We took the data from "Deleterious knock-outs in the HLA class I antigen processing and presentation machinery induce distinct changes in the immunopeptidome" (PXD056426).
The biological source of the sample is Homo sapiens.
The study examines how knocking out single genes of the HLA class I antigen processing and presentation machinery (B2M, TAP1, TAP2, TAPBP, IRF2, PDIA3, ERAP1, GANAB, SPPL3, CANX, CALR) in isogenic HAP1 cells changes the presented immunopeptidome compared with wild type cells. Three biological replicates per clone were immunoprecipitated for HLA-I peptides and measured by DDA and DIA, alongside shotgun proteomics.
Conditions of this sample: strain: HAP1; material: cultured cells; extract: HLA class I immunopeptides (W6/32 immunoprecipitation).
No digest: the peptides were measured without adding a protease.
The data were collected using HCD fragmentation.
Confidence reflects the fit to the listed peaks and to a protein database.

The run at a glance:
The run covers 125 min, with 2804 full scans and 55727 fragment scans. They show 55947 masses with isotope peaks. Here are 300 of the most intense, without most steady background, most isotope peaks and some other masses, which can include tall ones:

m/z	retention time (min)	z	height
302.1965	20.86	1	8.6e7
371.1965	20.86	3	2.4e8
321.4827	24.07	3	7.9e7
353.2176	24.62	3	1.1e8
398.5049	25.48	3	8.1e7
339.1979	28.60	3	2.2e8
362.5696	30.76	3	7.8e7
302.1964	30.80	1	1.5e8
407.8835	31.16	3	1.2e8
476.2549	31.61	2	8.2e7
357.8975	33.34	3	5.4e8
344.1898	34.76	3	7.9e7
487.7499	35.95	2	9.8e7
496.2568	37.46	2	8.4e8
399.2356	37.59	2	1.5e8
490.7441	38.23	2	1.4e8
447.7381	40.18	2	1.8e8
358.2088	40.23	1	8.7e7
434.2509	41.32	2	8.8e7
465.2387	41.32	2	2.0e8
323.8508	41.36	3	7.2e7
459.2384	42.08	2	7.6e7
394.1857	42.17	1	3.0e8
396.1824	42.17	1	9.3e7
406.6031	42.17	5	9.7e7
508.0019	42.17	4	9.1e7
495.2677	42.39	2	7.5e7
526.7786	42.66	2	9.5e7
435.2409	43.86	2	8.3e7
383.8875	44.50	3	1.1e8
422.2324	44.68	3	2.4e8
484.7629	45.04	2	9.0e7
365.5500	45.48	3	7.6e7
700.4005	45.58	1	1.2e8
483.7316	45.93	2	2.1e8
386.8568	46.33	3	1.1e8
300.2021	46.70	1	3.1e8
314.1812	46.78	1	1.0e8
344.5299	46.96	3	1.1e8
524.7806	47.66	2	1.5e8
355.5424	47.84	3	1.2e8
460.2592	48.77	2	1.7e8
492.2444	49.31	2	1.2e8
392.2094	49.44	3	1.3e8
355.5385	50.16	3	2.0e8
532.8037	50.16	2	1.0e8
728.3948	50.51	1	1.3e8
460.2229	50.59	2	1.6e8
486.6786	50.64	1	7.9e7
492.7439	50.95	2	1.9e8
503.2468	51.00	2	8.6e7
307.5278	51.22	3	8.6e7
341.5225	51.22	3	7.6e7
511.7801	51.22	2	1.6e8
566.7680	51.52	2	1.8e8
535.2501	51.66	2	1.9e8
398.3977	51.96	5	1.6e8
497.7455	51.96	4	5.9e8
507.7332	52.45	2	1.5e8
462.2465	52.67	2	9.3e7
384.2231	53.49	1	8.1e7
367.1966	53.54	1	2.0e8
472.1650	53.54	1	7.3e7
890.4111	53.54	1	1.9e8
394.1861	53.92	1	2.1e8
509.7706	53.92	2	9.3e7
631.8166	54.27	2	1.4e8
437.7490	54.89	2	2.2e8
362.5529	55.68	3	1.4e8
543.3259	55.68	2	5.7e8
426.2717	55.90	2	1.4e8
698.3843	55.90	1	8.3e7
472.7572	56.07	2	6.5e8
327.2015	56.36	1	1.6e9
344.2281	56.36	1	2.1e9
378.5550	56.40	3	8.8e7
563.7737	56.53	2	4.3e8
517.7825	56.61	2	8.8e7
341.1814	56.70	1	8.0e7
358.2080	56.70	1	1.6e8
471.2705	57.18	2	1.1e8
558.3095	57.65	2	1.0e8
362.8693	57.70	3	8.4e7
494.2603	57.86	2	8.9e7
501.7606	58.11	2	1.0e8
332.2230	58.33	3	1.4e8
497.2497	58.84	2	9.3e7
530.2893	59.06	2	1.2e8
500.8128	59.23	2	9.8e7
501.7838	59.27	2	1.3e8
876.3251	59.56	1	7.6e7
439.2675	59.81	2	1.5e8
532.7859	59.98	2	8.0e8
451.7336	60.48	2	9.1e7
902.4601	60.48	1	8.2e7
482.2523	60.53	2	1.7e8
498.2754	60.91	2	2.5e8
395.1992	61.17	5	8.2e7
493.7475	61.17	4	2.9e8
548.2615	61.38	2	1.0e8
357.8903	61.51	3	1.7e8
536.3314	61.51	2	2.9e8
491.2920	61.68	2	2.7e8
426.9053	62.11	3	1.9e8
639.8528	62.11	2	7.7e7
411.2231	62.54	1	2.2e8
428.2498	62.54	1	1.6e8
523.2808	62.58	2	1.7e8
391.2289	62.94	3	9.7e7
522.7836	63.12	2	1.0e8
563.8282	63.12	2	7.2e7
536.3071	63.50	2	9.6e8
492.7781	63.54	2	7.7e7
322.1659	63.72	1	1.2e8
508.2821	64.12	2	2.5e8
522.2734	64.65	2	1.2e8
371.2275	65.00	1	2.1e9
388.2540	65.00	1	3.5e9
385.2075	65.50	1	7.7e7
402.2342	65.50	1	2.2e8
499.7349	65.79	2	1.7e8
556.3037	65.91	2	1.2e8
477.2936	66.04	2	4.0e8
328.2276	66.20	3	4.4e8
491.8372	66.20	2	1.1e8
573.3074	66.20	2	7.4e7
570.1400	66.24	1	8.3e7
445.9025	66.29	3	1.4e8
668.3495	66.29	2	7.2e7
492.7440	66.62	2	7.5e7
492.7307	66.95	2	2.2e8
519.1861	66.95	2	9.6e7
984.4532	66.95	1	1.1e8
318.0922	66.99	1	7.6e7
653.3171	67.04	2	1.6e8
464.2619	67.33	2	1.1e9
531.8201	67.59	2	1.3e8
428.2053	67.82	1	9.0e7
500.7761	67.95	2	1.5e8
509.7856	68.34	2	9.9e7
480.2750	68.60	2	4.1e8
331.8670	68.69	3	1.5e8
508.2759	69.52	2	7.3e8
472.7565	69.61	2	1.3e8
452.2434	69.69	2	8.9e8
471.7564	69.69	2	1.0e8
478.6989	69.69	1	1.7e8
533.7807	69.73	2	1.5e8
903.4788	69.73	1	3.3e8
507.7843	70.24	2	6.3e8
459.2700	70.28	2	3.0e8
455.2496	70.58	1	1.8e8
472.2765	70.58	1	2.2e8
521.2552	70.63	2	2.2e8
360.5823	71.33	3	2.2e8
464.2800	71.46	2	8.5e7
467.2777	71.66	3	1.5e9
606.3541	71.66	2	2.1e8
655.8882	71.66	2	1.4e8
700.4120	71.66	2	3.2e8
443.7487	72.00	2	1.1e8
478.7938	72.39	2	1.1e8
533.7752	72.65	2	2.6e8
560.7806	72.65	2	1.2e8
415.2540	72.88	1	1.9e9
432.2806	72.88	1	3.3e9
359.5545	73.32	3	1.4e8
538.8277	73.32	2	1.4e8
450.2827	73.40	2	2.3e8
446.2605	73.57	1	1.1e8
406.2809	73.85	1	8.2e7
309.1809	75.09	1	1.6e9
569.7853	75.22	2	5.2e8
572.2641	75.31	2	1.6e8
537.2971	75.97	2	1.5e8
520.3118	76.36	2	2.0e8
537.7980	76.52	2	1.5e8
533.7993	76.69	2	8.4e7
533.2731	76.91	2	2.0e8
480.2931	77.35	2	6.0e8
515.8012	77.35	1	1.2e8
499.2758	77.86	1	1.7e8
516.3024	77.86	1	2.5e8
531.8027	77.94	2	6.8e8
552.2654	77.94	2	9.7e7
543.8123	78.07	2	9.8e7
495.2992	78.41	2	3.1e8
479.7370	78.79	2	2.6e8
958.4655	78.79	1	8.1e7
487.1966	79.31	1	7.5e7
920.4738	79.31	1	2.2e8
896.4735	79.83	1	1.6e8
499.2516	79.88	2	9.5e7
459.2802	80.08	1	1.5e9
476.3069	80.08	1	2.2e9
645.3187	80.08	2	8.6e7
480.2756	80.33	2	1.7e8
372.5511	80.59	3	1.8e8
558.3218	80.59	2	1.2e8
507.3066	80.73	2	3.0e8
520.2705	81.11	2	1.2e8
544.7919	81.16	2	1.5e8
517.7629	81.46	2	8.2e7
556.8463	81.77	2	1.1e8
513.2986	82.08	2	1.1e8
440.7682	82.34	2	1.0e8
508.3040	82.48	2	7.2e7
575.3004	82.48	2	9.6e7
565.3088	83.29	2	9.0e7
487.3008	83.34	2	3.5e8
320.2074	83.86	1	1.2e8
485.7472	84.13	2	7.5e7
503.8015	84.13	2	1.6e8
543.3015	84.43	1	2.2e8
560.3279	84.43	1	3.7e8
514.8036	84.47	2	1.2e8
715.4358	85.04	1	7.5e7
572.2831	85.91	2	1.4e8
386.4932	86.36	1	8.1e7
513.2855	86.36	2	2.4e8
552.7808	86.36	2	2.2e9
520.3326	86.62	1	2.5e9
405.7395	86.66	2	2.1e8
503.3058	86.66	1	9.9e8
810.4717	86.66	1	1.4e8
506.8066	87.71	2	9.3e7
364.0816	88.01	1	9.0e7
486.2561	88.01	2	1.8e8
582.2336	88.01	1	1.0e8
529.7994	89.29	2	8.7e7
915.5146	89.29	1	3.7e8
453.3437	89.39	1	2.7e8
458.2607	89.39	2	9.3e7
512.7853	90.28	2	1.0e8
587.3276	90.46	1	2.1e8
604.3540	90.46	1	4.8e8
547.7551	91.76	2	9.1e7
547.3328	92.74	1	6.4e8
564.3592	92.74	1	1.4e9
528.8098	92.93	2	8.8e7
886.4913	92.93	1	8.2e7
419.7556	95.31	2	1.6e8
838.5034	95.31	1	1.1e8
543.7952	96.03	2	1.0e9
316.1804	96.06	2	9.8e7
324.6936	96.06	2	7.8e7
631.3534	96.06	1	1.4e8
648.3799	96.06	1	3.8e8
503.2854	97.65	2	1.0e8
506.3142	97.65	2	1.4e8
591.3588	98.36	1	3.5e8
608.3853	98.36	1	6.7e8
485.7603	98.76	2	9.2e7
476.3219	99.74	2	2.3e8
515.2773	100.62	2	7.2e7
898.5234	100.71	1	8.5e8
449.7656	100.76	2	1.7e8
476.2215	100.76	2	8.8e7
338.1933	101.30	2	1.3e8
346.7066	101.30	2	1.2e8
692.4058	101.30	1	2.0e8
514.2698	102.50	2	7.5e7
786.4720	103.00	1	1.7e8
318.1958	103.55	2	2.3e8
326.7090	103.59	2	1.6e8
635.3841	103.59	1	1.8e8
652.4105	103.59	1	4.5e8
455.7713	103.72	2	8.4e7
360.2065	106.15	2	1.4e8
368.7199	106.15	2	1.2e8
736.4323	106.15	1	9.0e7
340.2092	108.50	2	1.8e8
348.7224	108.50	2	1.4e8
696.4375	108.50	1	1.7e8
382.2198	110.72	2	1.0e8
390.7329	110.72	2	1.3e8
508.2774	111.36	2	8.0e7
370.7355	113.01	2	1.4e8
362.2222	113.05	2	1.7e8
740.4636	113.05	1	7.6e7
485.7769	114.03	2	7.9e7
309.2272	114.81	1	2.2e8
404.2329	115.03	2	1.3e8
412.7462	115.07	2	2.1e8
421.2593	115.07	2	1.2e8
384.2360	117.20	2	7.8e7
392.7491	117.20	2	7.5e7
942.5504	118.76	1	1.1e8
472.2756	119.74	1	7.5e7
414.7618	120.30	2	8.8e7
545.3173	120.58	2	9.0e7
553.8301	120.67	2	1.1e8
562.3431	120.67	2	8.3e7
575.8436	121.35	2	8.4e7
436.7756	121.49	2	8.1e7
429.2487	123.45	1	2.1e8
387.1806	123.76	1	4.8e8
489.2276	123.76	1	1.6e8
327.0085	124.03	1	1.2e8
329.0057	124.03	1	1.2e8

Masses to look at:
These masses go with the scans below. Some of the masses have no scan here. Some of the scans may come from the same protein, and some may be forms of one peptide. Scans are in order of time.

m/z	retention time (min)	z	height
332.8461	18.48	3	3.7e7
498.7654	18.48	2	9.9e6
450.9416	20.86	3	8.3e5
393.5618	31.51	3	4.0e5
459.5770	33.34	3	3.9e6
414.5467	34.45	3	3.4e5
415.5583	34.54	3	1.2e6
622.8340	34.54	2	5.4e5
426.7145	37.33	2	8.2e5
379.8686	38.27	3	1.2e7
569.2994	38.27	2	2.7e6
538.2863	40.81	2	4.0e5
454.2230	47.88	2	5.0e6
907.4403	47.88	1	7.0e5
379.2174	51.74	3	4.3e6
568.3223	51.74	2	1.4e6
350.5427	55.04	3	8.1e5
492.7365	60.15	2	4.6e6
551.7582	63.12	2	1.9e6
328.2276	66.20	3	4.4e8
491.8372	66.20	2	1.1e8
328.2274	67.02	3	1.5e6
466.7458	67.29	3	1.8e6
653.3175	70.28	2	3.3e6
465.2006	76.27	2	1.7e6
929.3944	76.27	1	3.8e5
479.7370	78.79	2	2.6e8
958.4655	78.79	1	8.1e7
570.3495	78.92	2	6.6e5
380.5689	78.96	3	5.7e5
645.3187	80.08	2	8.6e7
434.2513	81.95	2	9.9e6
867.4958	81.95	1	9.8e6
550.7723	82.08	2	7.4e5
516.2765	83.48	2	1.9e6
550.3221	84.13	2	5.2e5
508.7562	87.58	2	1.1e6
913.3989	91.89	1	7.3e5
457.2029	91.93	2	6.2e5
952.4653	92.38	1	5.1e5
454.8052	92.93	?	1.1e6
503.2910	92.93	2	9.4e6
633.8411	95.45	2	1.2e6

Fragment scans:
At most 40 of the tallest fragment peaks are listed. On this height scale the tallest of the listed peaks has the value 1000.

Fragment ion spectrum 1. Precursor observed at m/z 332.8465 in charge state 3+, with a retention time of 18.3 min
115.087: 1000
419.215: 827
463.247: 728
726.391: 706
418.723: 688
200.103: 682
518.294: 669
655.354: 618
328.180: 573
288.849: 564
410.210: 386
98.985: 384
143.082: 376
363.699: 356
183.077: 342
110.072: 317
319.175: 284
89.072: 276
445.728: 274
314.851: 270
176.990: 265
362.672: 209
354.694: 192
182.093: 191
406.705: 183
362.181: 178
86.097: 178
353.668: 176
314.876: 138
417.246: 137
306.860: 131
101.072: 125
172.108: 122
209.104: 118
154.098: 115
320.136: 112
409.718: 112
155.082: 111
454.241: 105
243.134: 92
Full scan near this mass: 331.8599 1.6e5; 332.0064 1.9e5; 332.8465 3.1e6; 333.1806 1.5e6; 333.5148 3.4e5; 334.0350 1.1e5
Labelled peaks:
417.246 y3
518.294 y4
655.354 y5
328.180 y5^2+
726.391 y6
363.699 y6^2+
463.247 y8^2+
143.082 b2
243.134 y2-H2O
319.175 y5-H2O^2+
354.694 y6-H2O^2+
418.723 y7-H2O^2+
419.215 y7-NH3^2+
454.241 y8-H2O^2+
115.087 a2
172.108 int AQ-CO
200.103 int AQ
209.104 int AH
86.097 imm(L/I)
101.072 imm(Q)
110.072 imm(H)
Leading candidate: AAQAHTREL (secure, 99%)
From: E3 ubiquitin-protein ligase BRE1B (RNF40, O75150)

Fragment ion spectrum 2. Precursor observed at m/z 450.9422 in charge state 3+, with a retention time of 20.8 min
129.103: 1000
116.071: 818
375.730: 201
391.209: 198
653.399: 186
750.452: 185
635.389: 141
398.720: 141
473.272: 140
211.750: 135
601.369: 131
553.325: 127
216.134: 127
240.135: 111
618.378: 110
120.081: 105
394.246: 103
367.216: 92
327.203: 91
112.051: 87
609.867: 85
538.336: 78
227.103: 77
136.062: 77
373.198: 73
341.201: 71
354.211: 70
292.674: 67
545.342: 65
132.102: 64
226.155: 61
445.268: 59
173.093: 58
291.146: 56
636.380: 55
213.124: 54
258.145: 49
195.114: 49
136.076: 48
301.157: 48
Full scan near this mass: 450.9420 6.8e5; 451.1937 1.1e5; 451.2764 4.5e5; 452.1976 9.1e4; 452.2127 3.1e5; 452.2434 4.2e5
Labelled peaks:
116.071 y1
653.399 y6
327.203 y6^2+
750.452 y7
375.730 y7^2+
258.145 b2
173.093 b3^2+
473.272 b4
601.369 b5
618.378 b11^2+
227.103 y2-NH3
367.216 y7-NH3^2+
538.336 y10-H2O^2+
240.135 b2-H2O
292.674 b5-NH3^2+
341.201 b6-NH3^2+
545.342 b10-H2O^2+
609.867 b11-NH3^2+
445.268 p-NH3^3+
195.114 int PP
216.134 int SK
226.155 int KP
394.246 int KPPA
635.389 int PPAKLQ
Leading candidate: KESKKPPAKLQP (secure, 99%)
From: Appetite-regulating hormone (GHRL, Q9UBU3)

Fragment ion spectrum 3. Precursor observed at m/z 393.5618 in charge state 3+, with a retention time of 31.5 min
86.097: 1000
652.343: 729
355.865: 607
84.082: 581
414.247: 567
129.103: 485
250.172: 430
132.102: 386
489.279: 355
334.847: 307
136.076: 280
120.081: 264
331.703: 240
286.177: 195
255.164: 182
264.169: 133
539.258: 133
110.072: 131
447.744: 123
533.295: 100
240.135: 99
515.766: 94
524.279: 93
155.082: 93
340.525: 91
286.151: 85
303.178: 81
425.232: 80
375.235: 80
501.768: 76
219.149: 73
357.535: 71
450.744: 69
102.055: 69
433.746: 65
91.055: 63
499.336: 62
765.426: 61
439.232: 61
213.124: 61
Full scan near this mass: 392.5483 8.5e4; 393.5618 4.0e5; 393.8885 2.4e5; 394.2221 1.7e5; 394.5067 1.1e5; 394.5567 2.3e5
Labelled peaks:
132.102 y1
375.235 y3
489.279 y4
652.343 y5
765.426 y6
286.151 b2
414.247 b3
264.169 b4^2+
255.164 b4-H2O^2+
84.082 imm(K-NH3)
86.097 imm(L/I)
102.055 imm(E)
136.076 imm(Y)
Leading candidate: REKIYNRSL (secure, 99%)
From: Cell division cycle-associated protein 7 (CDCA7, Q9BWT1)

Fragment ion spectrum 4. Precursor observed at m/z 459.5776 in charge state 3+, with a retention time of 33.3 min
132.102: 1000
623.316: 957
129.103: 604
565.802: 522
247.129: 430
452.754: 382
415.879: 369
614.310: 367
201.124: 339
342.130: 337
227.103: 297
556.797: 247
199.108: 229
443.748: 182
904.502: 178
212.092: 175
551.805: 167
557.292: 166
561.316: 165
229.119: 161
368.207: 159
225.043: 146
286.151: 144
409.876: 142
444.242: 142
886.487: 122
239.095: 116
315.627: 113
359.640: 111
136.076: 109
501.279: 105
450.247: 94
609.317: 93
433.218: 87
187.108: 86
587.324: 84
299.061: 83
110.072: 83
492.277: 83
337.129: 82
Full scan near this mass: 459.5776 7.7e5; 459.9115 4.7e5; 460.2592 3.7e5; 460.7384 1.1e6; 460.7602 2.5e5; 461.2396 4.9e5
Labelled peaks:
132.102 y1
247.129 y2
286.151 b2
433.218 b3
561.316 b4
904.502 b7
452.754 b7^2+
501.279 b8^2+
565.802 b9^2+
623.316 b10^2+
229.119 y2-H2O
886.487 b7-H2O
443.748 b7-H2O^2+
444.242 b7-NH3^2+
492.277 b8-H2O^2+
556.797 b9-H2O^2+
557.292 b9-NH3^2+
614.310 b10-H2O^2+
199.108 int TP
227.103 int PE
342.130 int PED
Leading candidate: REFKKNTPEDL (secure, 99%)
From: Homeobox protein cut-like 1 (CUX1, P39880)

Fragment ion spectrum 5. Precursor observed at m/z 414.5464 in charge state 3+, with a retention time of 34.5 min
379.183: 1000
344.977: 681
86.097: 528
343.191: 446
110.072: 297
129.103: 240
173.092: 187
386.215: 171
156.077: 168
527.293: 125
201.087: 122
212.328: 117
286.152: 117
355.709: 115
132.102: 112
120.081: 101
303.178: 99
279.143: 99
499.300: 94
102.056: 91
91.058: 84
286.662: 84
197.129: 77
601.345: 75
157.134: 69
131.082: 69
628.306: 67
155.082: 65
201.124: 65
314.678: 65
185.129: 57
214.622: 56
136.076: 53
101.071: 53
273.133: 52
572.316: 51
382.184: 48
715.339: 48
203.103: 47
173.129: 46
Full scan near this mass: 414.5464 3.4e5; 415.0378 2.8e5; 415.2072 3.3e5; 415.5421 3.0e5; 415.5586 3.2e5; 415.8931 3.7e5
Labelled peaks:
132.102 y1
628.306 y6
715.339 y7
286.152 b2
527.293 b4
201.124 y2-H2O
386.215 a3
499.300 a4
86.097 imm(L/I)
101.071 imm(Q)
102.056 imm(E)
110.072 imm(H)
Leading candidate: REQLSSANHSL (probable, 90%)
From: Homeobox protein cut-like 1 (CUX1, P39880)

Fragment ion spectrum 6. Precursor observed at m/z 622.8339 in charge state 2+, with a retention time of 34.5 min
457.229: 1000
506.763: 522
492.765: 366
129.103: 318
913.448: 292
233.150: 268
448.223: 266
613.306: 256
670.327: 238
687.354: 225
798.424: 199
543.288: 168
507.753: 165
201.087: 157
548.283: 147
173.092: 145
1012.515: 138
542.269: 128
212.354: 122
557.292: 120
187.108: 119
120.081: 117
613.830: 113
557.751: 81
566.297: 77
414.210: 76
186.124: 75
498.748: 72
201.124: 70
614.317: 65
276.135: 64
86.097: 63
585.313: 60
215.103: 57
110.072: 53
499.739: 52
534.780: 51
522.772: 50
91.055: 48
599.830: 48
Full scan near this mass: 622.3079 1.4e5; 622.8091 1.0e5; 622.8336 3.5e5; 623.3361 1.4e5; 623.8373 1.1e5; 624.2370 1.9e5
Labelled peaks:
233.150 y2
414.210 b3
542.269 b4
613.306 b5
670.327 b6
798.424 b7
913.448 b8
457.229 b8^2+
1012.515 b9
506.763 b9^2+
557.292 b10^2+
448.223 b8-H2O^2+
548.283 b10-H2O^2+
585.313 a5
613.830 p-H2O^2+
614.317 p-NH3^2+
186.124 int GK
187.108 int DV-CO
201.124 int VT
215.103 int DV
86.097 imm(L/I)
Leading candidate: REQQAGKDVTL (secure, 99%)
From: Methenyltetrahydrofolate synthase domain-containing protein (MTHFSD, Q2M296)

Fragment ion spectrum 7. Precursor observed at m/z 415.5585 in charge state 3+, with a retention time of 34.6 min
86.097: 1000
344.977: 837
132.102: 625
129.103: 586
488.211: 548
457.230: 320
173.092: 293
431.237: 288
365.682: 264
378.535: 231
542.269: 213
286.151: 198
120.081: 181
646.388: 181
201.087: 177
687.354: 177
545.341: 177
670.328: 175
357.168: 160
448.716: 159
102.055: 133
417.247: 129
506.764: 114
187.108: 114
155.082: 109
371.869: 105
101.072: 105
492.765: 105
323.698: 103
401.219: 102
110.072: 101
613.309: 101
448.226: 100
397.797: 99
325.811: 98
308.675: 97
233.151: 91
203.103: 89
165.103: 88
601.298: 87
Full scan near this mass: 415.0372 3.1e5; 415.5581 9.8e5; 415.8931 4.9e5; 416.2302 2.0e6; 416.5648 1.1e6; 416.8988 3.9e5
The same neutral mass as scan 6, at another charge and at about the same time. Shared peaks include scan 6's b4, b5, b6, b8^2+, b9^2+ and y2.
Labelled peaks:
132.102 y1
233.151 y2
286.151 b2
542.269 b4
613.309 b5
670.328 b6
457.230 b8^2+
506.764 b9^2+
448.226 b8-H2O^2+
448.716 b8-NH3^2+
86.097 imm(L/I)
101.072 imm(Q)
102.055 imm(E)
Leading candidate: REQQAGKDVTL (secure, 99%)
From: Methenyltetrahydrofolate synthase domain-containing protein (MTHFSD, Q2M296)

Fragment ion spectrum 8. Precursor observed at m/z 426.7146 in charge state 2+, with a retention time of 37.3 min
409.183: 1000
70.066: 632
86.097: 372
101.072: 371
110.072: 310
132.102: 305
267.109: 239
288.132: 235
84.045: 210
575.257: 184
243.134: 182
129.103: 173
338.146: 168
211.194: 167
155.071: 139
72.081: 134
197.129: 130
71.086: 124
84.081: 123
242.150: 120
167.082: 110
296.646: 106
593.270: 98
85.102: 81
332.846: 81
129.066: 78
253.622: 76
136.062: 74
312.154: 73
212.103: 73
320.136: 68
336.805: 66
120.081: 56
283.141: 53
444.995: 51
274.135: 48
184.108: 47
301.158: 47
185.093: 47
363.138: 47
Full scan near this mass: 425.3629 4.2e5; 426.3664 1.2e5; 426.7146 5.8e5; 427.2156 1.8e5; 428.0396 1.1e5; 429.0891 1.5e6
Labelled peaks:
132.102 y1
267.109 b2
338.146 b3
409.183 b4
253.622 b5^2+
593.270 b6
242.150 y2-H2O
243.134 y2-NH3
320.136 b3-H2O
575.257 b6-H2O
288.132 b6-H2O^2+
167.082 int PS-H2O
185.093 int PS
70.066 imm(P)
84.045 imm(E-H2O)
86.097 imm(L/I)
101.072 imm(Q)
110.072 imm(H)
Leading candidate: HEAAPSQL (secure, 99%)
From: Uncharacterized protein C1orf198 (C1orf198, Q9H425)

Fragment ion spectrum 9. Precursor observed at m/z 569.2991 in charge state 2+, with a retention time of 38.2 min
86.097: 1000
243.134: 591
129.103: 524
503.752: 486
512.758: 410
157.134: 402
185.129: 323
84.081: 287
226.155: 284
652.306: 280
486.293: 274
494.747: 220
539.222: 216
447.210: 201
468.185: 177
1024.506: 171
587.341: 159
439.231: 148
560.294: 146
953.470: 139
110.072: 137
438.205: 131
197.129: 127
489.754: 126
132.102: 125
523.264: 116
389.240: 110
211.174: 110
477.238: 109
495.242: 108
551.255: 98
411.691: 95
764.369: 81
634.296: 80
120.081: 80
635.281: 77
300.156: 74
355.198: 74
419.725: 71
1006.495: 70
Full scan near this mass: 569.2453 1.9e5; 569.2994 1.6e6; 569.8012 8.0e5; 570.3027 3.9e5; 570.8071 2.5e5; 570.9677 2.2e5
Labelled peaks:
132.102 y1
389.240 y3
486.293 y4
587.341 y5
419.725 y7^2+
953.470 y8
477.238 y8^2+
1024.506 y9
512.758 y9^2+
185.129 b2
300.156 b3
551.255 b5
652.306 b6
439.231 b8^2+
1006.495 b9
503.752 b9^2+
243.134 y2-H2O
634.296 b6-H2O
635.281 b6-NH3
494.747 b9-H2O^2+
495.242 b9-NH3^2+
157.134 a2
523.264 a5
560.294 p-H2O^2+
226.155 int PK
355.198 int PKE
468.185 int DNHT
84.081 imm(K-NH3)
86.097 imm(L/I)
110.072 imm(H)
Leading candidate: IADNHTPKEL (secure, 99%)
From: Small ubiquitin-related modifier 1 (SUMO1, P63165)

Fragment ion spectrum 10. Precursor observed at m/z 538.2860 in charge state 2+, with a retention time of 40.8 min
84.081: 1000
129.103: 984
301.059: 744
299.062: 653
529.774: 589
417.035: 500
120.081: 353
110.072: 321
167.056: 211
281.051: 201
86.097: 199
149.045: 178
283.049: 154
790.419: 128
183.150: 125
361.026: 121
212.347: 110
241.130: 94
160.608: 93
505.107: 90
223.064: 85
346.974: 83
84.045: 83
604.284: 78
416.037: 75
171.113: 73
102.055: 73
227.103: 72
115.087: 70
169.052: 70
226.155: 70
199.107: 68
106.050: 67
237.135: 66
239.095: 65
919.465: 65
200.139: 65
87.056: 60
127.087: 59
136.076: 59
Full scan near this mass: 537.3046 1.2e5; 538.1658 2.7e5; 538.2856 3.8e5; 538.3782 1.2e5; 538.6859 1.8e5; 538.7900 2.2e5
Labelled peaks: -
Leading candidate: unidentified

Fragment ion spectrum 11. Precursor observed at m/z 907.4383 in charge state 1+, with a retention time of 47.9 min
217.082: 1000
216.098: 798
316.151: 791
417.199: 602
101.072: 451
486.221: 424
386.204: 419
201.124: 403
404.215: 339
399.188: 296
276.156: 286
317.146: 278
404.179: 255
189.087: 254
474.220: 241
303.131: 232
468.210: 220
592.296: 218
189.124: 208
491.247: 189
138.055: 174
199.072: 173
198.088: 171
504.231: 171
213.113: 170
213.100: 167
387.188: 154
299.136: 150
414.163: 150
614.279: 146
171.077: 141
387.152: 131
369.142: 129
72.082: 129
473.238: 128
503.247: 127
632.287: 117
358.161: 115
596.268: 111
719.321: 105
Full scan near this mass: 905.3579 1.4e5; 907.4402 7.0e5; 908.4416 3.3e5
Labelled peaks:
189.124 y2
276.156 y3
404.215 y4
491.247 y5
592.296 y6
217.082 b2
316.151 b3
417.199 b4
504.231 b5
632.287 b6
719.321 b7
386.204 y4-H2O
387.188 y4-NH3
473.238 y5-H2O
474.220 y5-NH3
399.188 b4-H2O
486.221 b5-H2O
614.279 b6-H2O
189.087 a2
198.088 int SQ-H2O
201.124 int VT
216.098 int SQ
299.136 int TSQ-H2O
303.131 int SQS
317.146 int TSQ
404.179 int TSQS
72.082 imm(V)
101.072 imm(Q)
Leading candidate: SEVTSQSGL (secure, 99%)
From: Disks large-associated protein 4 (DLGAP4, Q9Y2H0)

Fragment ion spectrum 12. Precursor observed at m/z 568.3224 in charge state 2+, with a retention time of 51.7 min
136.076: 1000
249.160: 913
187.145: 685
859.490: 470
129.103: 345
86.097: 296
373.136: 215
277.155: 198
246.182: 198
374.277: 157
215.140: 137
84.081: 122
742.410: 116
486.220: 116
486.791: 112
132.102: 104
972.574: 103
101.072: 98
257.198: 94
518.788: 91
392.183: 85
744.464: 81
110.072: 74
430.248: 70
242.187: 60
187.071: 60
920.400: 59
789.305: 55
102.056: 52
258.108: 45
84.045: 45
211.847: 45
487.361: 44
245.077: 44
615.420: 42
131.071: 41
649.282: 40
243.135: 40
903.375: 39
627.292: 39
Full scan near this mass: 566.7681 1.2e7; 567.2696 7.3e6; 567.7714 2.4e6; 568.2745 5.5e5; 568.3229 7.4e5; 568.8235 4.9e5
Labelled peaks:
246.182 y2
374.277 y3
487.361 y4
615.420 y5
744.464 y6
859.490 y7
430.248 y7^2+
972.574 y8
486.791 y8^2+
277.155 b2
392.183 b3
649.282 b5
249.160 a2
242.187 int IK
245.077 int DE
257.198 int KK
258.108 int EQ
373.136 int DEQ
486.220 int LDEQ
84.045 imm(E-H2O)
84.081 imm(K-NH3)
86.097 imm(L/I)
101.072 imm(Q)
102.056 imm(E)
136.076 imm(Y)
Leading candidate: YLDEQIKKV (secure, 99%)
From: Kinesin-like protein KIF13A (KIF13A, Q9H1H9)

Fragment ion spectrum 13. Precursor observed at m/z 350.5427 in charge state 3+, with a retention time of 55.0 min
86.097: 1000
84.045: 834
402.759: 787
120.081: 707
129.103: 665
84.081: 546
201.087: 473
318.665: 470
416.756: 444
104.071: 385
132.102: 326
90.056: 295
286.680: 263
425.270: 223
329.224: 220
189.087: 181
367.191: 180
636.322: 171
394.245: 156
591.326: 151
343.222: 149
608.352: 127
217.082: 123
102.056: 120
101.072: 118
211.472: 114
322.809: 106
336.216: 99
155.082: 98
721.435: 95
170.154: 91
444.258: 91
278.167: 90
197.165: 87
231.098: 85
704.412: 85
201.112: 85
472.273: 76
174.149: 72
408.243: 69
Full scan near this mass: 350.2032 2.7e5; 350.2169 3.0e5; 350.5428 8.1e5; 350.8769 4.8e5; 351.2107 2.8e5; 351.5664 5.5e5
Labelled peaks:
90.056 y1
286.680 b5^2+
343.222 b6^2+
416.756 b7^2+
201.087 y2-NH3
278.167 b5-NH3^2+
408.243 b7-NH3^2+
472.273 b8-NH3^2+
444.258 int LSSR
84.045 imm(Q-NH3)
84.081 imm(K-NH3)
86.097 imm(L/I)
101.072 imm(Q)
120.081 imm(F)
Leading candidate: KLSSRIFQA (secure, 99%)
From: BCL-6 corepressor-like protein 1 (BCORL1, Q5H9F3)

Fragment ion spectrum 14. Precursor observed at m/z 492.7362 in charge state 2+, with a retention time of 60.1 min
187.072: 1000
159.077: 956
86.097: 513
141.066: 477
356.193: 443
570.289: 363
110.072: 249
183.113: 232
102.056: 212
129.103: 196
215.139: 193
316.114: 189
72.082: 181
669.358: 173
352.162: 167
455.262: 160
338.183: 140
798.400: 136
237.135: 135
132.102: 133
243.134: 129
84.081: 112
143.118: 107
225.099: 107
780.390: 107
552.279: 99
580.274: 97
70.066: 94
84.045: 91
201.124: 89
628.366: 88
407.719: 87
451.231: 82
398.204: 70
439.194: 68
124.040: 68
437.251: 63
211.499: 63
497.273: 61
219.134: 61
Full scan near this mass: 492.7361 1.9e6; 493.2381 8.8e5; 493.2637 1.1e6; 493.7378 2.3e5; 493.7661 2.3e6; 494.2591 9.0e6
Labelled peaks:
132.102 y1
219.134 y2
356.193 y3
455.262 y4
570.289 y5
669.358 y6
798.400 y7
187.072 b2
316.114 b3
201.124 y2-H2O
338.183 y3-H2O
437.251 y4-H2O
552.279 y5-H2O
780.390 y7-H2O
159.077 a2
225.099 int HS
237.135 int VH
352.162 int DVH
439.194 int DVHS
451.231 int VDVH
72.082 imm(V)
84.045 imm(E-H2O)
86.097 imm(L/I)
102.056 imm(E)
110.072 imm(H)
Leading candidate: GEEVDVHSL (secure, 99%)
From: Nucleoredoxin (NXN, Q6DKJ4)

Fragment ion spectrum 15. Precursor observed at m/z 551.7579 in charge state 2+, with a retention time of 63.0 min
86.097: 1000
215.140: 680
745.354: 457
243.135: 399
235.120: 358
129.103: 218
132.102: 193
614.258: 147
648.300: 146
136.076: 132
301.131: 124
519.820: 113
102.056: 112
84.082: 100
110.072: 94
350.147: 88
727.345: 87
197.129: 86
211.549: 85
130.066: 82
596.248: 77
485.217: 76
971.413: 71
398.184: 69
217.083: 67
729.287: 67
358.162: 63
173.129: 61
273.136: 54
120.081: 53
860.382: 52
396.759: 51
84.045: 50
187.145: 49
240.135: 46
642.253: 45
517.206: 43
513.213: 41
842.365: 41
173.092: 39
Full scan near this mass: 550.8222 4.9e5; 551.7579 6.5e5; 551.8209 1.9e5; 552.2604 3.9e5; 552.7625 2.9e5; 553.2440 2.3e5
Labelled peaks:
132.102 y1
648.300 y5
745.354 y6
860.382 y7
243.135 b2
358.162 b3
842.365 b7
971.413 b8
727.345 y6-H2O
215.140 a2
217.083 int SE
235.120 int PH
273.136 int HY-CO
301.131 int HY
350.147 int DPH
398.184 int PHY
485.217 int PHYS
513.213 int DPHY
517.206 int HYSE
614.258 int PHYSE
84.045 imm(E-H2O)
86.097 imm(L/I)
102.056 imm(E)
110.072 imm(H)
136.076 imm(Y)
Leading candidate: LEDPHYSEL (secure, 99%)
From: BCL-6 corepressor (BCOR, Q6W2J9)

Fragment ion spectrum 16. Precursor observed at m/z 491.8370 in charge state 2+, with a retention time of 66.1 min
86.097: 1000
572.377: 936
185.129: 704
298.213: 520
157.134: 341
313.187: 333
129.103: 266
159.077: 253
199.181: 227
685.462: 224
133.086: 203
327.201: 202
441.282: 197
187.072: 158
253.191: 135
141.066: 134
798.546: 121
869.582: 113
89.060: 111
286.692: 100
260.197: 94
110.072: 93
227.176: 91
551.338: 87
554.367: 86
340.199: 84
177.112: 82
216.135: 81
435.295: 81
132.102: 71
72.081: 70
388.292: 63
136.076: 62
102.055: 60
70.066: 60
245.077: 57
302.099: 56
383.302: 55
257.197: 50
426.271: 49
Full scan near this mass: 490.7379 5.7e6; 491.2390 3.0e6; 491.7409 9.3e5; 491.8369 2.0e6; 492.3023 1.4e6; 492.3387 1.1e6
Labelled peaks:
132.102 y1
260.197 y2
388.292 y3
572.377 y5
286.692 y5^2+
685.462 y6
798.546 y7
869.582 y8
435.295 y8^2+
185.129 b2
298.213 b3
554.367 y5-H2O
157.134 a2
199.181 int II-CO
216.135 int SK
227.176 int II
257.197 int KK
313.187 int PSK
426.271 int IPSK
441.282 int PSKK
70.066 imm(P)
86.097 imm(L/I)
Leading candidate: IAIIPSKKL (secure, 99%)
From: Small ribosomal subunit protein eS17 (RPS17, P08708)

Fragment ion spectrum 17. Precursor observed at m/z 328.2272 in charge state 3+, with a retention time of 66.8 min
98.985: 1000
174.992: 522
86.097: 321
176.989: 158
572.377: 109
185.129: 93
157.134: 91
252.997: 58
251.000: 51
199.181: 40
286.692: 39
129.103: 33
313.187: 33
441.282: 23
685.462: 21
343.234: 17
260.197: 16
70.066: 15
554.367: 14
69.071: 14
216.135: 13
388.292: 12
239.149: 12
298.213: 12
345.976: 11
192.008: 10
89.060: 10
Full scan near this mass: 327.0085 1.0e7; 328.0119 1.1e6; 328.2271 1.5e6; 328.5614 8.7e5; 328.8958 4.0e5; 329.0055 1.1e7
Same neutral mass as scan 16, at another charge. Recurring here: that scan's b2, b3, y2, y3, y5, y5^2+ and y6.
Labelled peaks:
260.197 y2
388.292 y3
572.377 y5
286.692 y5^2+
685.462 y6
343.234 y6^2+
185.129 b2
298.213 b3
554.367 y5-H2O
157.134 a2
313.187 int PSK
441.282 int PSKK
70.066 imm(P)
86.097 imm(L/I)
Leading candidate: IAIIPSKKL (secure, 98%)
From: Small ribosomal subunit protein eS17 (RPS17, P08708)

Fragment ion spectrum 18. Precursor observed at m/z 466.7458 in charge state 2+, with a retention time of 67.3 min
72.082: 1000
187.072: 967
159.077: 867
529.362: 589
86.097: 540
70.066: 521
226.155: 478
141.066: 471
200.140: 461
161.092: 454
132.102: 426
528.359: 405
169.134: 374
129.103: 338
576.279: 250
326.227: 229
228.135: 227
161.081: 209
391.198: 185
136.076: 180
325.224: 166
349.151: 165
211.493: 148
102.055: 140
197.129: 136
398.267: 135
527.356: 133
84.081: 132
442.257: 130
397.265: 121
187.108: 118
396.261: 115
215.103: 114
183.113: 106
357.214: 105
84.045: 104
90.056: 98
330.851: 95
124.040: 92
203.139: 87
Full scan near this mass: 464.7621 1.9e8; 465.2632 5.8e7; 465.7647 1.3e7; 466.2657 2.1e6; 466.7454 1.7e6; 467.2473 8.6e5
Labelled peaks:
90.056 y1
161.092 y2
357.214 y4
228.135 b2
391.198 b3
576.279 b5
200.140 a2
349.151 int YGQ
70.066 imm(P)
72.082 imm(V)
84.045 imm(Q-NH3)
86.097 imm(L/I)
136.076 imm(Y)
Leading candidate: NLYGQPVAA (probable, 85%)
From: RRP12-like protein (RRP12, Q5JTH9)

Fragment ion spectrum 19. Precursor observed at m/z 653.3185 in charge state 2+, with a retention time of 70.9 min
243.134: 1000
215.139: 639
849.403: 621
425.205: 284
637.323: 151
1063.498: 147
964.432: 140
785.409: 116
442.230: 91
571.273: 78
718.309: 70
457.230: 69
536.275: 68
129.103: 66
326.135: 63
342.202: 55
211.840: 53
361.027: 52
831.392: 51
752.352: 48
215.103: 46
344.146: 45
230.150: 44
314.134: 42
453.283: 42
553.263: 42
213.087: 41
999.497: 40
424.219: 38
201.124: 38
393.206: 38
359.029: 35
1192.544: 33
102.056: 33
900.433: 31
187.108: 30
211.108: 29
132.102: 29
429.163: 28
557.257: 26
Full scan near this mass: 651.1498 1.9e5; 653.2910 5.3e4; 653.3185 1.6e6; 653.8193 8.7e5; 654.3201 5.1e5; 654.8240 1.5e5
Labelled peaks:
132.102 y1
536.275 y4
637.323 y5
752.352 y6
849.403 y7
425.205 y7^2+
964.432 y8
1063.498 y9
1192.544 y10
243.134 b2
342.202 b3
457.230 b4
785.409 y7-CH4SO
831.392 y7-H2O
393.206 y7-CH4SO^2+
900.433 y8-CH4SO
999.497 y9-CH4SO
215.139 a2
187.108 int VD-CO
213.087 int DP
215.103 int VD
230.150 int TK
314.134 int PDT
326.135 int EVD-H2O
344.146 int EVD
429.163 int DPDT
442.230 int PDTK
571.273 int PDTKE
718.309 int PDTKEM(ox)
102.056 imm(E)
Leading candidate: IEVDPDTKEM(ox)L (secure, 99%)
From: Small ribosomal subunit protein eS17 (RPS17, P08708)

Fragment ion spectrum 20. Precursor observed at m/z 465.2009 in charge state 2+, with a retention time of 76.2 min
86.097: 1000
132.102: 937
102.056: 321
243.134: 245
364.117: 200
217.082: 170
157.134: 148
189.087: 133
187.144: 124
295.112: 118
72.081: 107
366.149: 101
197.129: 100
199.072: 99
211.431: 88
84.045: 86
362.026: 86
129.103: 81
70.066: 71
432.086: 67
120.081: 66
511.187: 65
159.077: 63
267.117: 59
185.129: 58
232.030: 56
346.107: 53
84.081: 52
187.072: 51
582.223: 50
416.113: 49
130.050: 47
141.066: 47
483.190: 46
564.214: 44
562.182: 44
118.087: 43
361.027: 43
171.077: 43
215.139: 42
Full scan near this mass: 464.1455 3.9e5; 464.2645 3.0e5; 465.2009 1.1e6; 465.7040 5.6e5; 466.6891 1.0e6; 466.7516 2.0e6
Labelled peaks:
132.102 y1
217.082 b2
364.117 b3
511.187 b4
582.223 b5
243.134 y2-H2O
199.072 b2-H2O
346.107 b3-H2O
564.214 b5-H2O
189.087 a2
483.190 a4
141.066 int AS-H2O
159.077 int AS
267.117 int M(ox)F-CO
295.112 int M(ox)F
366.149 int M(ox)FA
84.045 imm(E-H2O)
86.097 imm(L/I)
102.056 imm(E)
120.081 imm(F)
Leading candidate: SEM(ox)FASEL (secure, 99%)
From: TIMELESS-interacting protein (TIPIN, Q9BVW5)

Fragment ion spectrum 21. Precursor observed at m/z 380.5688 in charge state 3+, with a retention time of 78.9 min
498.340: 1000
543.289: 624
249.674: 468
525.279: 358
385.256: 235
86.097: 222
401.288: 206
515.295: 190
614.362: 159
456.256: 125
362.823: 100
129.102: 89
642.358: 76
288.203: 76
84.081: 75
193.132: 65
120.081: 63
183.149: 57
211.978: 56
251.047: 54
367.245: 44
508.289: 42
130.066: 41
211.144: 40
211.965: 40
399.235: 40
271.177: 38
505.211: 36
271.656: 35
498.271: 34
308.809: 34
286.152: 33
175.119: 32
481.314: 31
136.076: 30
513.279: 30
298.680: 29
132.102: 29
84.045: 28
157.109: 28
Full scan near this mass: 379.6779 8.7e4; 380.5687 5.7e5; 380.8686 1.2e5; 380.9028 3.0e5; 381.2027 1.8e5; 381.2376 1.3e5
Labelled peaks:
132.102 y1
288.203 y2
401.288 y3
498.340 y4
249.674 y4^2+
286.152 b2
399.235 b3
456.256 b4
543.289 b5
642.358 b6
271.177 y2-NH3
481.314 y4-NH3
525.279 b5-H2O
515.295 a5
614.362 a6
183.149 int PL-CO
211.144 int PL
367.245 int PLR
84.045 imm(E-H2O)
86.097 imm(L/I)
Leading candidate: RELGSVPLRL (secure, 99%)
From: Methenyltetrahydrofolate synthase domain-containing protein (MTHFSD, Q2M296)

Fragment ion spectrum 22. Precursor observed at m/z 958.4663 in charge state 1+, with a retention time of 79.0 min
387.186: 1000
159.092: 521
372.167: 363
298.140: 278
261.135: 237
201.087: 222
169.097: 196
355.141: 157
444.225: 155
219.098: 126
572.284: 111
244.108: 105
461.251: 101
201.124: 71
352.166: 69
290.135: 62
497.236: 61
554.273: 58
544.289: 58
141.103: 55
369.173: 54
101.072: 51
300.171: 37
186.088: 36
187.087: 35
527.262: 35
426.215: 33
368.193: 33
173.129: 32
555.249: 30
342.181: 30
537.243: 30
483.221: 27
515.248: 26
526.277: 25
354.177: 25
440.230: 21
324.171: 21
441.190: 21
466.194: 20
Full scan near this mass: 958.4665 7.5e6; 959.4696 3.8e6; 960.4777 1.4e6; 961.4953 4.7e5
Labelled peaks:
219.098 y2
290.135 y3
387.186 y4
515.248 y5
201.124 b2
444.225 b4
572.284 b5
201.087 y2-H2O
497.236 y5-H2O
426.215 b4-H2O
554.273 b5-H2O
173.129 a2
544.289 a5
141.103 int PA-CO
169.097 int PA
186.088 int GQ
244.108 int WG
298.140 int PAE
300.171 int LW
354.177 int GQPA
372.167 int WGQ
101.072 imm(Q)
159.092 imm(W)
Leading candidate: SLWGQPAEA (secure, 99%)
From: Collagen alpha-5(IV) chain (COL4A5, P29400)

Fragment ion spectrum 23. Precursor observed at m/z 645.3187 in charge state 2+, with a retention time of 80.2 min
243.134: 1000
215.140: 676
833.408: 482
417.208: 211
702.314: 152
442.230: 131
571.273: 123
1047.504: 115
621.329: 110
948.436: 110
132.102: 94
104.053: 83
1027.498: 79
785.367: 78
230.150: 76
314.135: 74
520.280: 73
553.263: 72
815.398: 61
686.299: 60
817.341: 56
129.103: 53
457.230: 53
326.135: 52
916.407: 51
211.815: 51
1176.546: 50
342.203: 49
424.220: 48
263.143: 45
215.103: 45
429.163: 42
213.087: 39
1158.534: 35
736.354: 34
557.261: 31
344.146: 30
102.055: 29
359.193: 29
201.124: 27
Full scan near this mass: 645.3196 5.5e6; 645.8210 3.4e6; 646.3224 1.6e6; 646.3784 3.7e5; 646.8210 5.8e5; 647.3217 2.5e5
Compared with scan 19, this peptide measures about 16.00 Da lighter. The peaks in common include scan 19's b2, b3, b4 and y1. Moved by the same mass, divided by the ion's charge: that scan's y4 to 520.280, y5 to 621.329, y6 to 736.354, y7 to 833.408, y7^2+ to 417.208.
Labelled peaks:
132.102 y1
263.143 y2
520.280 y4
621.329 y5
736.354 y6
833.408 y7
417.208 y7^2+
948.436 y8
1047.504 y9
1176.546 y10
243.134 b2
342.203 b3
457.230 b4
1027.498 b9
1158.534 b10
815.398 y7-H2O
215.140 a2
213.087 int DP
215.103 int VD
230.150 int TK
314.135 int PDT
326.135 int EVD-H2O
344.146 int EVD
359.193 int TKE
429.163 int DPDT
442.230 int PDTK
571.273 int PDTKE
702.314 int PDTKEM
102.055 imm(E)
104.053 imm(M)
Leading candidate: IEVDPDTKEML (secure, 99%)
From: Small ribosomal subunit protein eS17 (RPS17, P08708)

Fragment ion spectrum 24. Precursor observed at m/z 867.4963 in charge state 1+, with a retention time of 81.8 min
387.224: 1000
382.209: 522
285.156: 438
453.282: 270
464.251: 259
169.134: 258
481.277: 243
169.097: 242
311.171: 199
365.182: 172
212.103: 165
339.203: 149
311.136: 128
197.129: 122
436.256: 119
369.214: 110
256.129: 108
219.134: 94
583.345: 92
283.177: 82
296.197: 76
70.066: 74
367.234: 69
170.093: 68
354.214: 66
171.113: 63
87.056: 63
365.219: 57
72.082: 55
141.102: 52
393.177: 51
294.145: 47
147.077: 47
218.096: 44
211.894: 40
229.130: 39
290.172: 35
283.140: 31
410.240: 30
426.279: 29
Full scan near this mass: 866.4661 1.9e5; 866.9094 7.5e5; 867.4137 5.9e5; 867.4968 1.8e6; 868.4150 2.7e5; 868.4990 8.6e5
Labelled peaks:
219.134 y2
290.172 y3
387.224 y4
583.345 y6
171.113 b2
285.156 b3
382.209 b4
481.277 b5
369.214 y4-H2O
365.182 b4-NH3
464.251 b5-NH3
354.214 a4
453.282 a5
141.102 int PA-CO
169.097 int PA
169.134 int PV-CO
197.129 int PV
212.103 int NP
256.129 int PAS
283.140 int ANP
311.171 int NPV
365.219 int PVPA
70.066 imm(P)
72.082 imm(V)
87.056 imm(N)
Leading candidate: VANPVPASL (secure, 99%)
From: BCL-6 corepressor-like protein 1 (BCORL1, Q5H9F3)

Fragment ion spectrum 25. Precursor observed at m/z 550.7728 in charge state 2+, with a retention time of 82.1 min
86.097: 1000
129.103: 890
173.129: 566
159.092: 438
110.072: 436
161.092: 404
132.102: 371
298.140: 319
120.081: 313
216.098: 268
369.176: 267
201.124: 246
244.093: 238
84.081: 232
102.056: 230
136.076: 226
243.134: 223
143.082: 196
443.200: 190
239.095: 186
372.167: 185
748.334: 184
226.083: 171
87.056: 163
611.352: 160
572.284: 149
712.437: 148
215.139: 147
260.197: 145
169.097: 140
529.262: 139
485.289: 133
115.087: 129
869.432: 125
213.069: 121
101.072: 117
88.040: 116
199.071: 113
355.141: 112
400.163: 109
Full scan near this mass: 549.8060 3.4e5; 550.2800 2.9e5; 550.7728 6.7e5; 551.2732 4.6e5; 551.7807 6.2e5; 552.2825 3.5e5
Against scan 22, the neutral mass is about 142.07 Da heavier. Shared peaks include scan 22's b2 and b5. Moved by the same mass: that scan's y4 to 529.262 (y6 here).
Labelled peaks:
161.092 y2
529.262 y6
201.124 b2
572.284 b5
143.082 y2-H2O
173.129 a2
298.140 int PAE
369.176 int PAEA
372.167 int WGQ
86.097 imm(L/I)
101.072 imm(Q)
102.056 imm(E)
159.092 imm(W)
Leading candidate: SLWGQPAEAAA (probable, 90%)
From: Collagen alpha-5(IV) chain (COL4A5, P29400)

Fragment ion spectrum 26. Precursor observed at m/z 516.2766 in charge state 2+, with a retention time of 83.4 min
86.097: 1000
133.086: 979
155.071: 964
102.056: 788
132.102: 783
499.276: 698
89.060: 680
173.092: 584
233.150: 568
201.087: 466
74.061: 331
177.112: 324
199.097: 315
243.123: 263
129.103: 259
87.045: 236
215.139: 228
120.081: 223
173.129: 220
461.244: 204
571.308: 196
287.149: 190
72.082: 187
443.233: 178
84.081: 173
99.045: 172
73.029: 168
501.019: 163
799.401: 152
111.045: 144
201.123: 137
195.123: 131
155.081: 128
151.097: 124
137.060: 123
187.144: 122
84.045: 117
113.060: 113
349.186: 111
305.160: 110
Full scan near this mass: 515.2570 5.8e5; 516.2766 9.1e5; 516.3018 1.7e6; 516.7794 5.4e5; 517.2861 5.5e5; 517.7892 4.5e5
Labelled peaks:
132.102 y1
233.150 y2
461.244 y4
201.087 b2
571.308 b5
799.401 b7
215.139 y2-H2O
443.233 y4-H2O
173.092 a2
74.061 imm(T)
84.045 imm(E-H2O)
84.081 imm(K-NH3)
86.097 imm(L/I)
102.056 imm(E)
Leading candidate: AEEKLPMTL (secure, 99%)
From: Pre-mRNA-splicing factor 18 (PRPF18, Q99633)

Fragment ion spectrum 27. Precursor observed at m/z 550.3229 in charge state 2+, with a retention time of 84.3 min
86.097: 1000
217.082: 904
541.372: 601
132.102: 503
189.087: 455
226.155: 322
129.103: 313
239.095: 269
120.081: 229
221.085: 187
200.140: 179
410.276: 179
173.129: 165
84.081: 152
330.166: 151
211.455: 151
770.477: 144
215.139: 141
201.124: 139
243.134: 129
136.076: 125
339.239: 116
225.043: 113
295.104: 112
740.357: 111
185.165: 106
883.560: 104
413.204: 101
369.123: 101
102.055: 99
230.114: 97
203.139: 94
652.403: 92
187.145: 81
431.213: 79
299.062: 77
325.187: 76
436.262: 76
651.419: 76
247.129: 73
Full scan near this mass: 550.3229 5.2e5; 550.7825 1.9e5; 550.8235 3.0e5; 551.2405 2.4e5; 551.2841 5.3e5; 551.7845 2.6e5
Labelled peaks:
132.102 y1
203.139 y2
541.372 y5
770.477 y7
883.560 y8
217.082 b2
330.166 b3
431.213 b4
652.403 y6-NH3
413.204 b4-H2O
189.087 a2
187.145 int LT-CO
215.139 int LT
226.155 int PK
230.114 int TQ
243.134 int EL
339.239 int PKL
410.276 int PKLA
84.081 imm(K-NH3)
86.097 imm(L/I)
102.055 imm(E)
Leading candidate: SELTQPKLAL (secure, 99%)
From: Fatty acyl-CoA reductase 1 (FAR1, Q8WVX9)

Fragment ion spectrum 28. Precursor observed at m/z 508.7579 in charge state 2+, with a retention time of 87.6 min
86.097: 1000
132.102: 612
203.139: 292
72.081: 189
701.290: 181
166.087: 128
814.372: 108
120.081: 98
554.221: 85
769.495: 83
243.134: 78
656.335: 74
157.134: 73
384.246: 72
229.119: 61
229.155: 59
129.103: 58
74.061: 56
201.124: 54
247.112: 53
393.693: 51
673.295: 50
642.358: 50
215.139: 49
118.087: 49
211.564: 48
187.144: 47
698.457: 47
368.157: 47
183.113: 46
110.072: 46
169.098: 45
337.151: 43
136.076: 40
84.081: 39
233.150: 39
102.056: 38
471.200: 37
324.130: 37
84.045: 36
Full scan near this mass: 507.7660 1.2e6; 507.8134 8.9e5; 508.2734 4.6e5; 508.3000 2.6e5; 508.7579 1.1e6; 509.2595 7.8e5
Labelled peaks:
132.102 y1
203.139 y2
368.157 b3
554.221 b5
701.290 b6
814.372 b7
74.061 a1
673.295 a6
324.130 int EHG
471.200 int HGEF
84.045 imm(E-H2O)
86.097 imm(L/I)
102.056 imm(E)
110.072 imm(H)
120.081 imm(F)
Leading candidate: TEHGEFLAL (secure, 99%)
From: Hexokinase-2 (HK2, P52789)

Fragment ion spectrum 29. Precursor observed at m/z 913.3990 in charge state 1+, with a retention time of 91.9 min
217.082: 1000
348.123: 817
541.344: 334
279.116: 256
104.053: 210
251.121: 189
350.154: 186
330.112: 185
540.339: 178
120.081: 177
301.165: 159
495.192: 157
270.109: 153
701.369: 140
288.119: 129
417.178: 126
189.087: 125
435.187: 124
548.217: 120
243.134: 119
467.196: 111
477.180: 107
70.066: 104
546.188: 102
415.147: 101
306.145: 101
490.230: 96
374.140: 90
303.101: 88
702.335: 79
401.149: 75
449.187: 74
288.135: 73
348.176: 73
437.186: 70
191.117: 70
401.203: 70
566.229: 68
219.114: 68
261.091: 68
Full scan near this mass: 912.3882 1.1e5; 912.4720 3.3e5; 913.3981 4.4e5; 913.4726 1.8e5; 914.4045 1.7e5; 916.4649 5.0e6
Relative to scan 20, this peptide measures about 16.00 Da lighter. The peaks in common include that scan's b2. Moved by the same mass: scan 20's b3 to 348.123, b4 to 495.192, b5 to 566.229.
Labelled peaks:
348.176 y3
217.082 b2
348.123 b3
495.192 b4
566.229 b5
243.134 y2-H2O
401.203 y4-H2O
477.180 b4-H2O
548.217 b5-H2O
189.087 a2
467.196 a4
191.117 int FA-CO
219.114 int FA
251.121 int MF-CO
261.091 int EM
270.109 int ASE-H2O
279.116 int MF
288.119 int ASE
288.135 int FAS-H2O
306.145 int FAS
350.154 int MFA
435.187 int FASE
437.186 int MFAS
104.053 imm(M)
120.081 imm(F)
Leading candidate: SEMFASEL (probable, 95%)
From: TIMELESS-interacting protein (TIPIN, Q9BVW5)

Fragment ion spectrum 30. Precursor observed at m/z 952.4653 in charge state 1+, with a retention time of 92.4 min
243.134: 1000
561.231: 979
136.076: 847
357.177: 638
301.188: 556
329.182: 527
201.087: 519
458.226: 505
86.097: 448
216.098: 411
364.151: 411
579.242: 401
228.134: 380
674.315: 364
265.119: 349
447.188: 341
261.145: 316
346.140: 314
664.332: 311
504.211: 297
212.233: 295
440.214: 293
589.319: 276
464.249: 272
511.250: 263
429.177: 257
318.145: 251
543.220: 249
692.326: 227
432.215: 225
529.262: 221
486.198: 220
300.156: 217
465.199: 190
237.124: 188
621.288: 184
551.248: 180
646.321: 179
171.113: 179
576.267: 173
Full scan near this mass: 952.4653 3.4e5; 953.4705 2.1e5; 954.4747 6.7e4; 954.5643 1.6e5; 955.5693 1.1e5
Labelled peaks:
261.145 y2
589.319 y6
201.087 b2
364.151 b3
465.199 b4
579.242 b6
692.326 b7
243.134 y2-H2O
447.188 b4-H2O
504.211 b5-H2O
561.231 b6-H2O
674.315 b7-H2O
551.248 a6
664.332 a7
216.098 int TGG
228.134 int GGL
300.156 int GLE
329.182 int TGGL
357.177 int GGLE
86.097 imm(L/I)
136.076 imm(Y)
Leading candidate: EAYTGGLEL (secure, 99%)
From: ATP-dependent 6-phosphofructokinase, muscle type (PFKM, P08237)

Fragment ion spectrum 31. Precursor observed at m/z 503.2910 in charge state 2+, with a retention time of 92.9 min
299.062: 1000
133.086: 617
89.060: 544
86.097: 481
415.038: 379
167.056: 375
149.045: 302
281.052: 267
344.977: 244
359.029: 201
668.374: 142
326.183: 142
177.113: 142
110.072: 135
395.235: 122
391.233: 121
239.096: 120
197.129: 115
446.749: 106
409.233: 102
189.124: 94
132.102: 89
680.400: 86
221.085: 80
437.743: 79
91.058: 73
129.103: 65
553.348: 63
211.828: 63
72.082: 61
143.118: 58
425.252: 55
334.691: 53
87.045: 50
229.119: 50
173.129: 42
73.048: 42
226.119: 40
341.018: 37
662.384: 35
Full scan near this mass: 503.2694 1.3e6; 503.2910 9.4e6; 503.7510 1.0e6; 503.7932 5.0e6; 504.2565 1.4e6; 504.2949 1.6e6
Labelled peaks:
132.102 y1
189.124 y2
326.183 y3
425.252 y4
553.348 y5
668.374 y6
334.691 y6^2+
391.233 y7^2+
680.400 b6
409.233 b7^2+
437.743 b8^2+
662.384 b6-H2O
197.129 a2
72.082 imm(V)
86.097 imm(L/I)
110.072 imm(H)
Leading candidate: (pyro)-QLLDKVHGL (secure, 99%)
From: EMILIN-3 (EMILIN3, Q9NT22)

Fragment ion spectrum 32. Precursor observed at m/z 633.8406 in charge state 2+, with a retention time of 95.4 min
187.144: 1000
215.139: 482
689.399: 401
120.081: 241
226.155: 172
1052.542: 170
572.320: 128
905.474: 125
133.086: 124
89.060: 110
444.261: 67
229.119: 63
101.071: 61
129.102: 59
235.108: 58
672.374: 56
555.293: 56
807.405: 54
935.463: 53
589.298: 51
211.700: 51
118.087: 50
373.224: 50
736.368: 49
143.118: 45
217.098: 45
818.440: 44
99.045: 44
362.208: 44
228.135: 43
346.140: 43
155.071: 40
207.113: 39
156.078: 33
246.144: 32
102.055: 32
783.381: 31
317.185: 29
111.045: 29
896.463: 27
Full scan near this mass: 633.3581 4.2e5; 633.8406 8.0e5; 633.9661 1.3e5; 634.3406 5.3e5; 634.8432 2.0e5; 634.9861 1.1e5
Labelled peaks:
118.087 y1
246.144 y2
317.185 y3
689.399 y6
818.440 y7
905.474 y8
1052.542 y9
215.139 b2
362.208 b3
228.135 y2-H2O
229.119 y2-NH3
672.374 y6-NH3
187.144 a2
207.113 int FS-CO
217.098 int FS-H2O
226.155 int PK
235.108 int FS
373.224 int PKF
444.261 int PKFA
572.320 int PKFAQ
101.071 imm(Q)
102.055 imm(E)
120.081 imm(F)
Leading candidate: TLFSEPKFAQV (secure, 99%)
From: Uncharacterized protein C1orf198 (C1orf198, Q9H425)

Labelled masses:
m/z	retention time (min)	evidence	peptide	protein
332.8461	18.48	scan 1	AAQAHTREL	RNF40
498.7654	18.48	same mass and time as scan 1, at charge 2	AAQAHTREL	RNF40
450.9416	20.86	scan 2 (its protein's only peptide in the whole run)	KESKKPPAKLQP	GHRL (rests on one peptide)
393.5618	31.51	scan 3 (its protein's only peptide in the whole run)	REKIYNRSL	CDCA7 (rests on one peptide)
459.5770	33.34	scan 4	REFKKNTPEDL	CUX1
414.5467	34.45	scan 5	REQLSSANHSL	CUX1
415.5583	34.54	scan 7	REQQAGKDVTL	MTHFSD
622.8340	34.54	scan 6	REQQAGKDVTL	MTHFSD
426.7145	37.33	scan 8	HEAAPSQL	C1orf198
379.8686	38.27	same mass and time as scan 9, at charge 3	IADNHTPKEL	SUMO1
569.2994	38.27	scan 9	IADNHTPKEL	SUMO1
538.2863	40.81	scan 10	unassigned	-
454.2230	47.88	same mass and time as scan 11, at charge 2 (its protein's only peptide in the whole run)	SEVTSQSGL	DLGAP4 (rests on one peptide)
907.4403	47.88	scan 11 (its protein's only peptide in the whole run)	SEVTSQSGL	DLGAP4 (rests on one peptide)
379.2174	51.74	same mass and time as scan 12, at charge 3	YLDEQIKKV	KIF13A
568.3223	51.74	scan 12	YLDEQIKKV	KIF13A
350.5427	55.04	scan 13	KLSSRIFQA	BCORL1
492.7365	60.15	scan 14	GEEVDVHSL	NXN
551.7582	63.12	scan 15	LEDPHYSEL	BCOR
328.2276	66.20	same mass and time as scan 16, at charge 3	IAIIPSKKL	RPS17
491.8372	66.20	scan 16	IAIIPSKKL	RPS17
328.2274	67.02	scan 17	IAIIPSKKL	RPS17
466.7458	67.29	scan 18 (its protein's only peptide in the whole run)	NLYGQPVAA	RRP12 (rests on one peptide)
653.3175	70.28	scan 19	IEVDPDTKEM(ox)L	RPS17
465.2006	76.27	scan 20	SEM(ox)FASEL	TIPIN
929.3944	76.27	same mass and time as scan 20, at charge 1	SEM(ox)FASEL	TIPIN
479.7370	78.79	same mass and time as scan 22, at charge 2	SLWGQPAEA	COL4A5
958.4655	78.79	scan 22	SLWGQPAEA	COL4A5
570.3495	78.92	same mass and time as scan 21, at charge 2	RELGSVPLRL	MTHFSD
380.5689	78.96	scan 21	RELGSVPLRL	MTHFSD
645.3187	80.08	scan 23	IEVDPDTKEML	RPS17
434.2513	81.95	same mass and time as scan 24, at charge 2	VANPVPASL	BCORL1
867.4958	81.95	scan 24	VANPVPASL	BCORL1
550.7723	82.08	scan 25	SLWGQPAEAAA	COL4A5
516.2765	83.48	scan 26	AEEKLPMTL	PRPF18
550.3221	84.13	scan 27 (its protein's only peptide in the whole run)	SELTQPKLAL	FAR1 (rests on one peptide)
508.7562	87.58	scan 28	TEHGEFLAL	HK2
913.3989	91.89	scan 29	SEMFASEL	TIPIN
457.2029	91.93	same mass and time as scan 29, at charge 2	SEMFASEL	TIPIN
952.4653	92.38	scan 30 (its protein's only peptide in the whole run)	EAYTGGLEL	PFKM (rests on one peptide)
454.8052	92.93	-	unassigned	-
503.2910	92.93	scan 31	(pyro)-QLLDKVHGL	EMILIN3
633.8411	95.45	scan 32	TLFSEPKFAQV	C1orf198

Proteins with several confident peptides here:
- Scans 4 and 5: 2 peptides of Homeobox protein cut-like 1 (CUX1, P39880). These scans cover residues 39-49 and 254-264 of its 1505 residues.
- Scans 6, 7 and 21: 2 peptides of Methenyltetrahydrofolate synthase domain-containing protein (MTHFSD, Q2M296). These scans cover residues 245-255 and 327-336 of its 383 residues.
- Scans 8 and 32: 2 peptides of Uncharacterized protein C1orf198 (C1orf198, Q9H425). These scans cover residues 276-283 and 300-310 of its 327 residues.
- Scans 13 and 24: 2 peptides of BCL-6 corepressor-like protein 1 (BCORL1, Q5H9F3). These scans cover residues 720-728 and 1707-1715 of its 1785 residues.
- Scans 16, 17, 19 and 23: 2 peptides of Small ribosomal subunit protein eS17 (RPS17, P08708). These scans cover residues 38-46 and 96-106 of its 135 residues.
- Scans 22 and 25: 2 peptides of Collagen alpha-5(IV) chain (COL4A5, P29400). These scans cover residues 18-28 of its 1685 residues.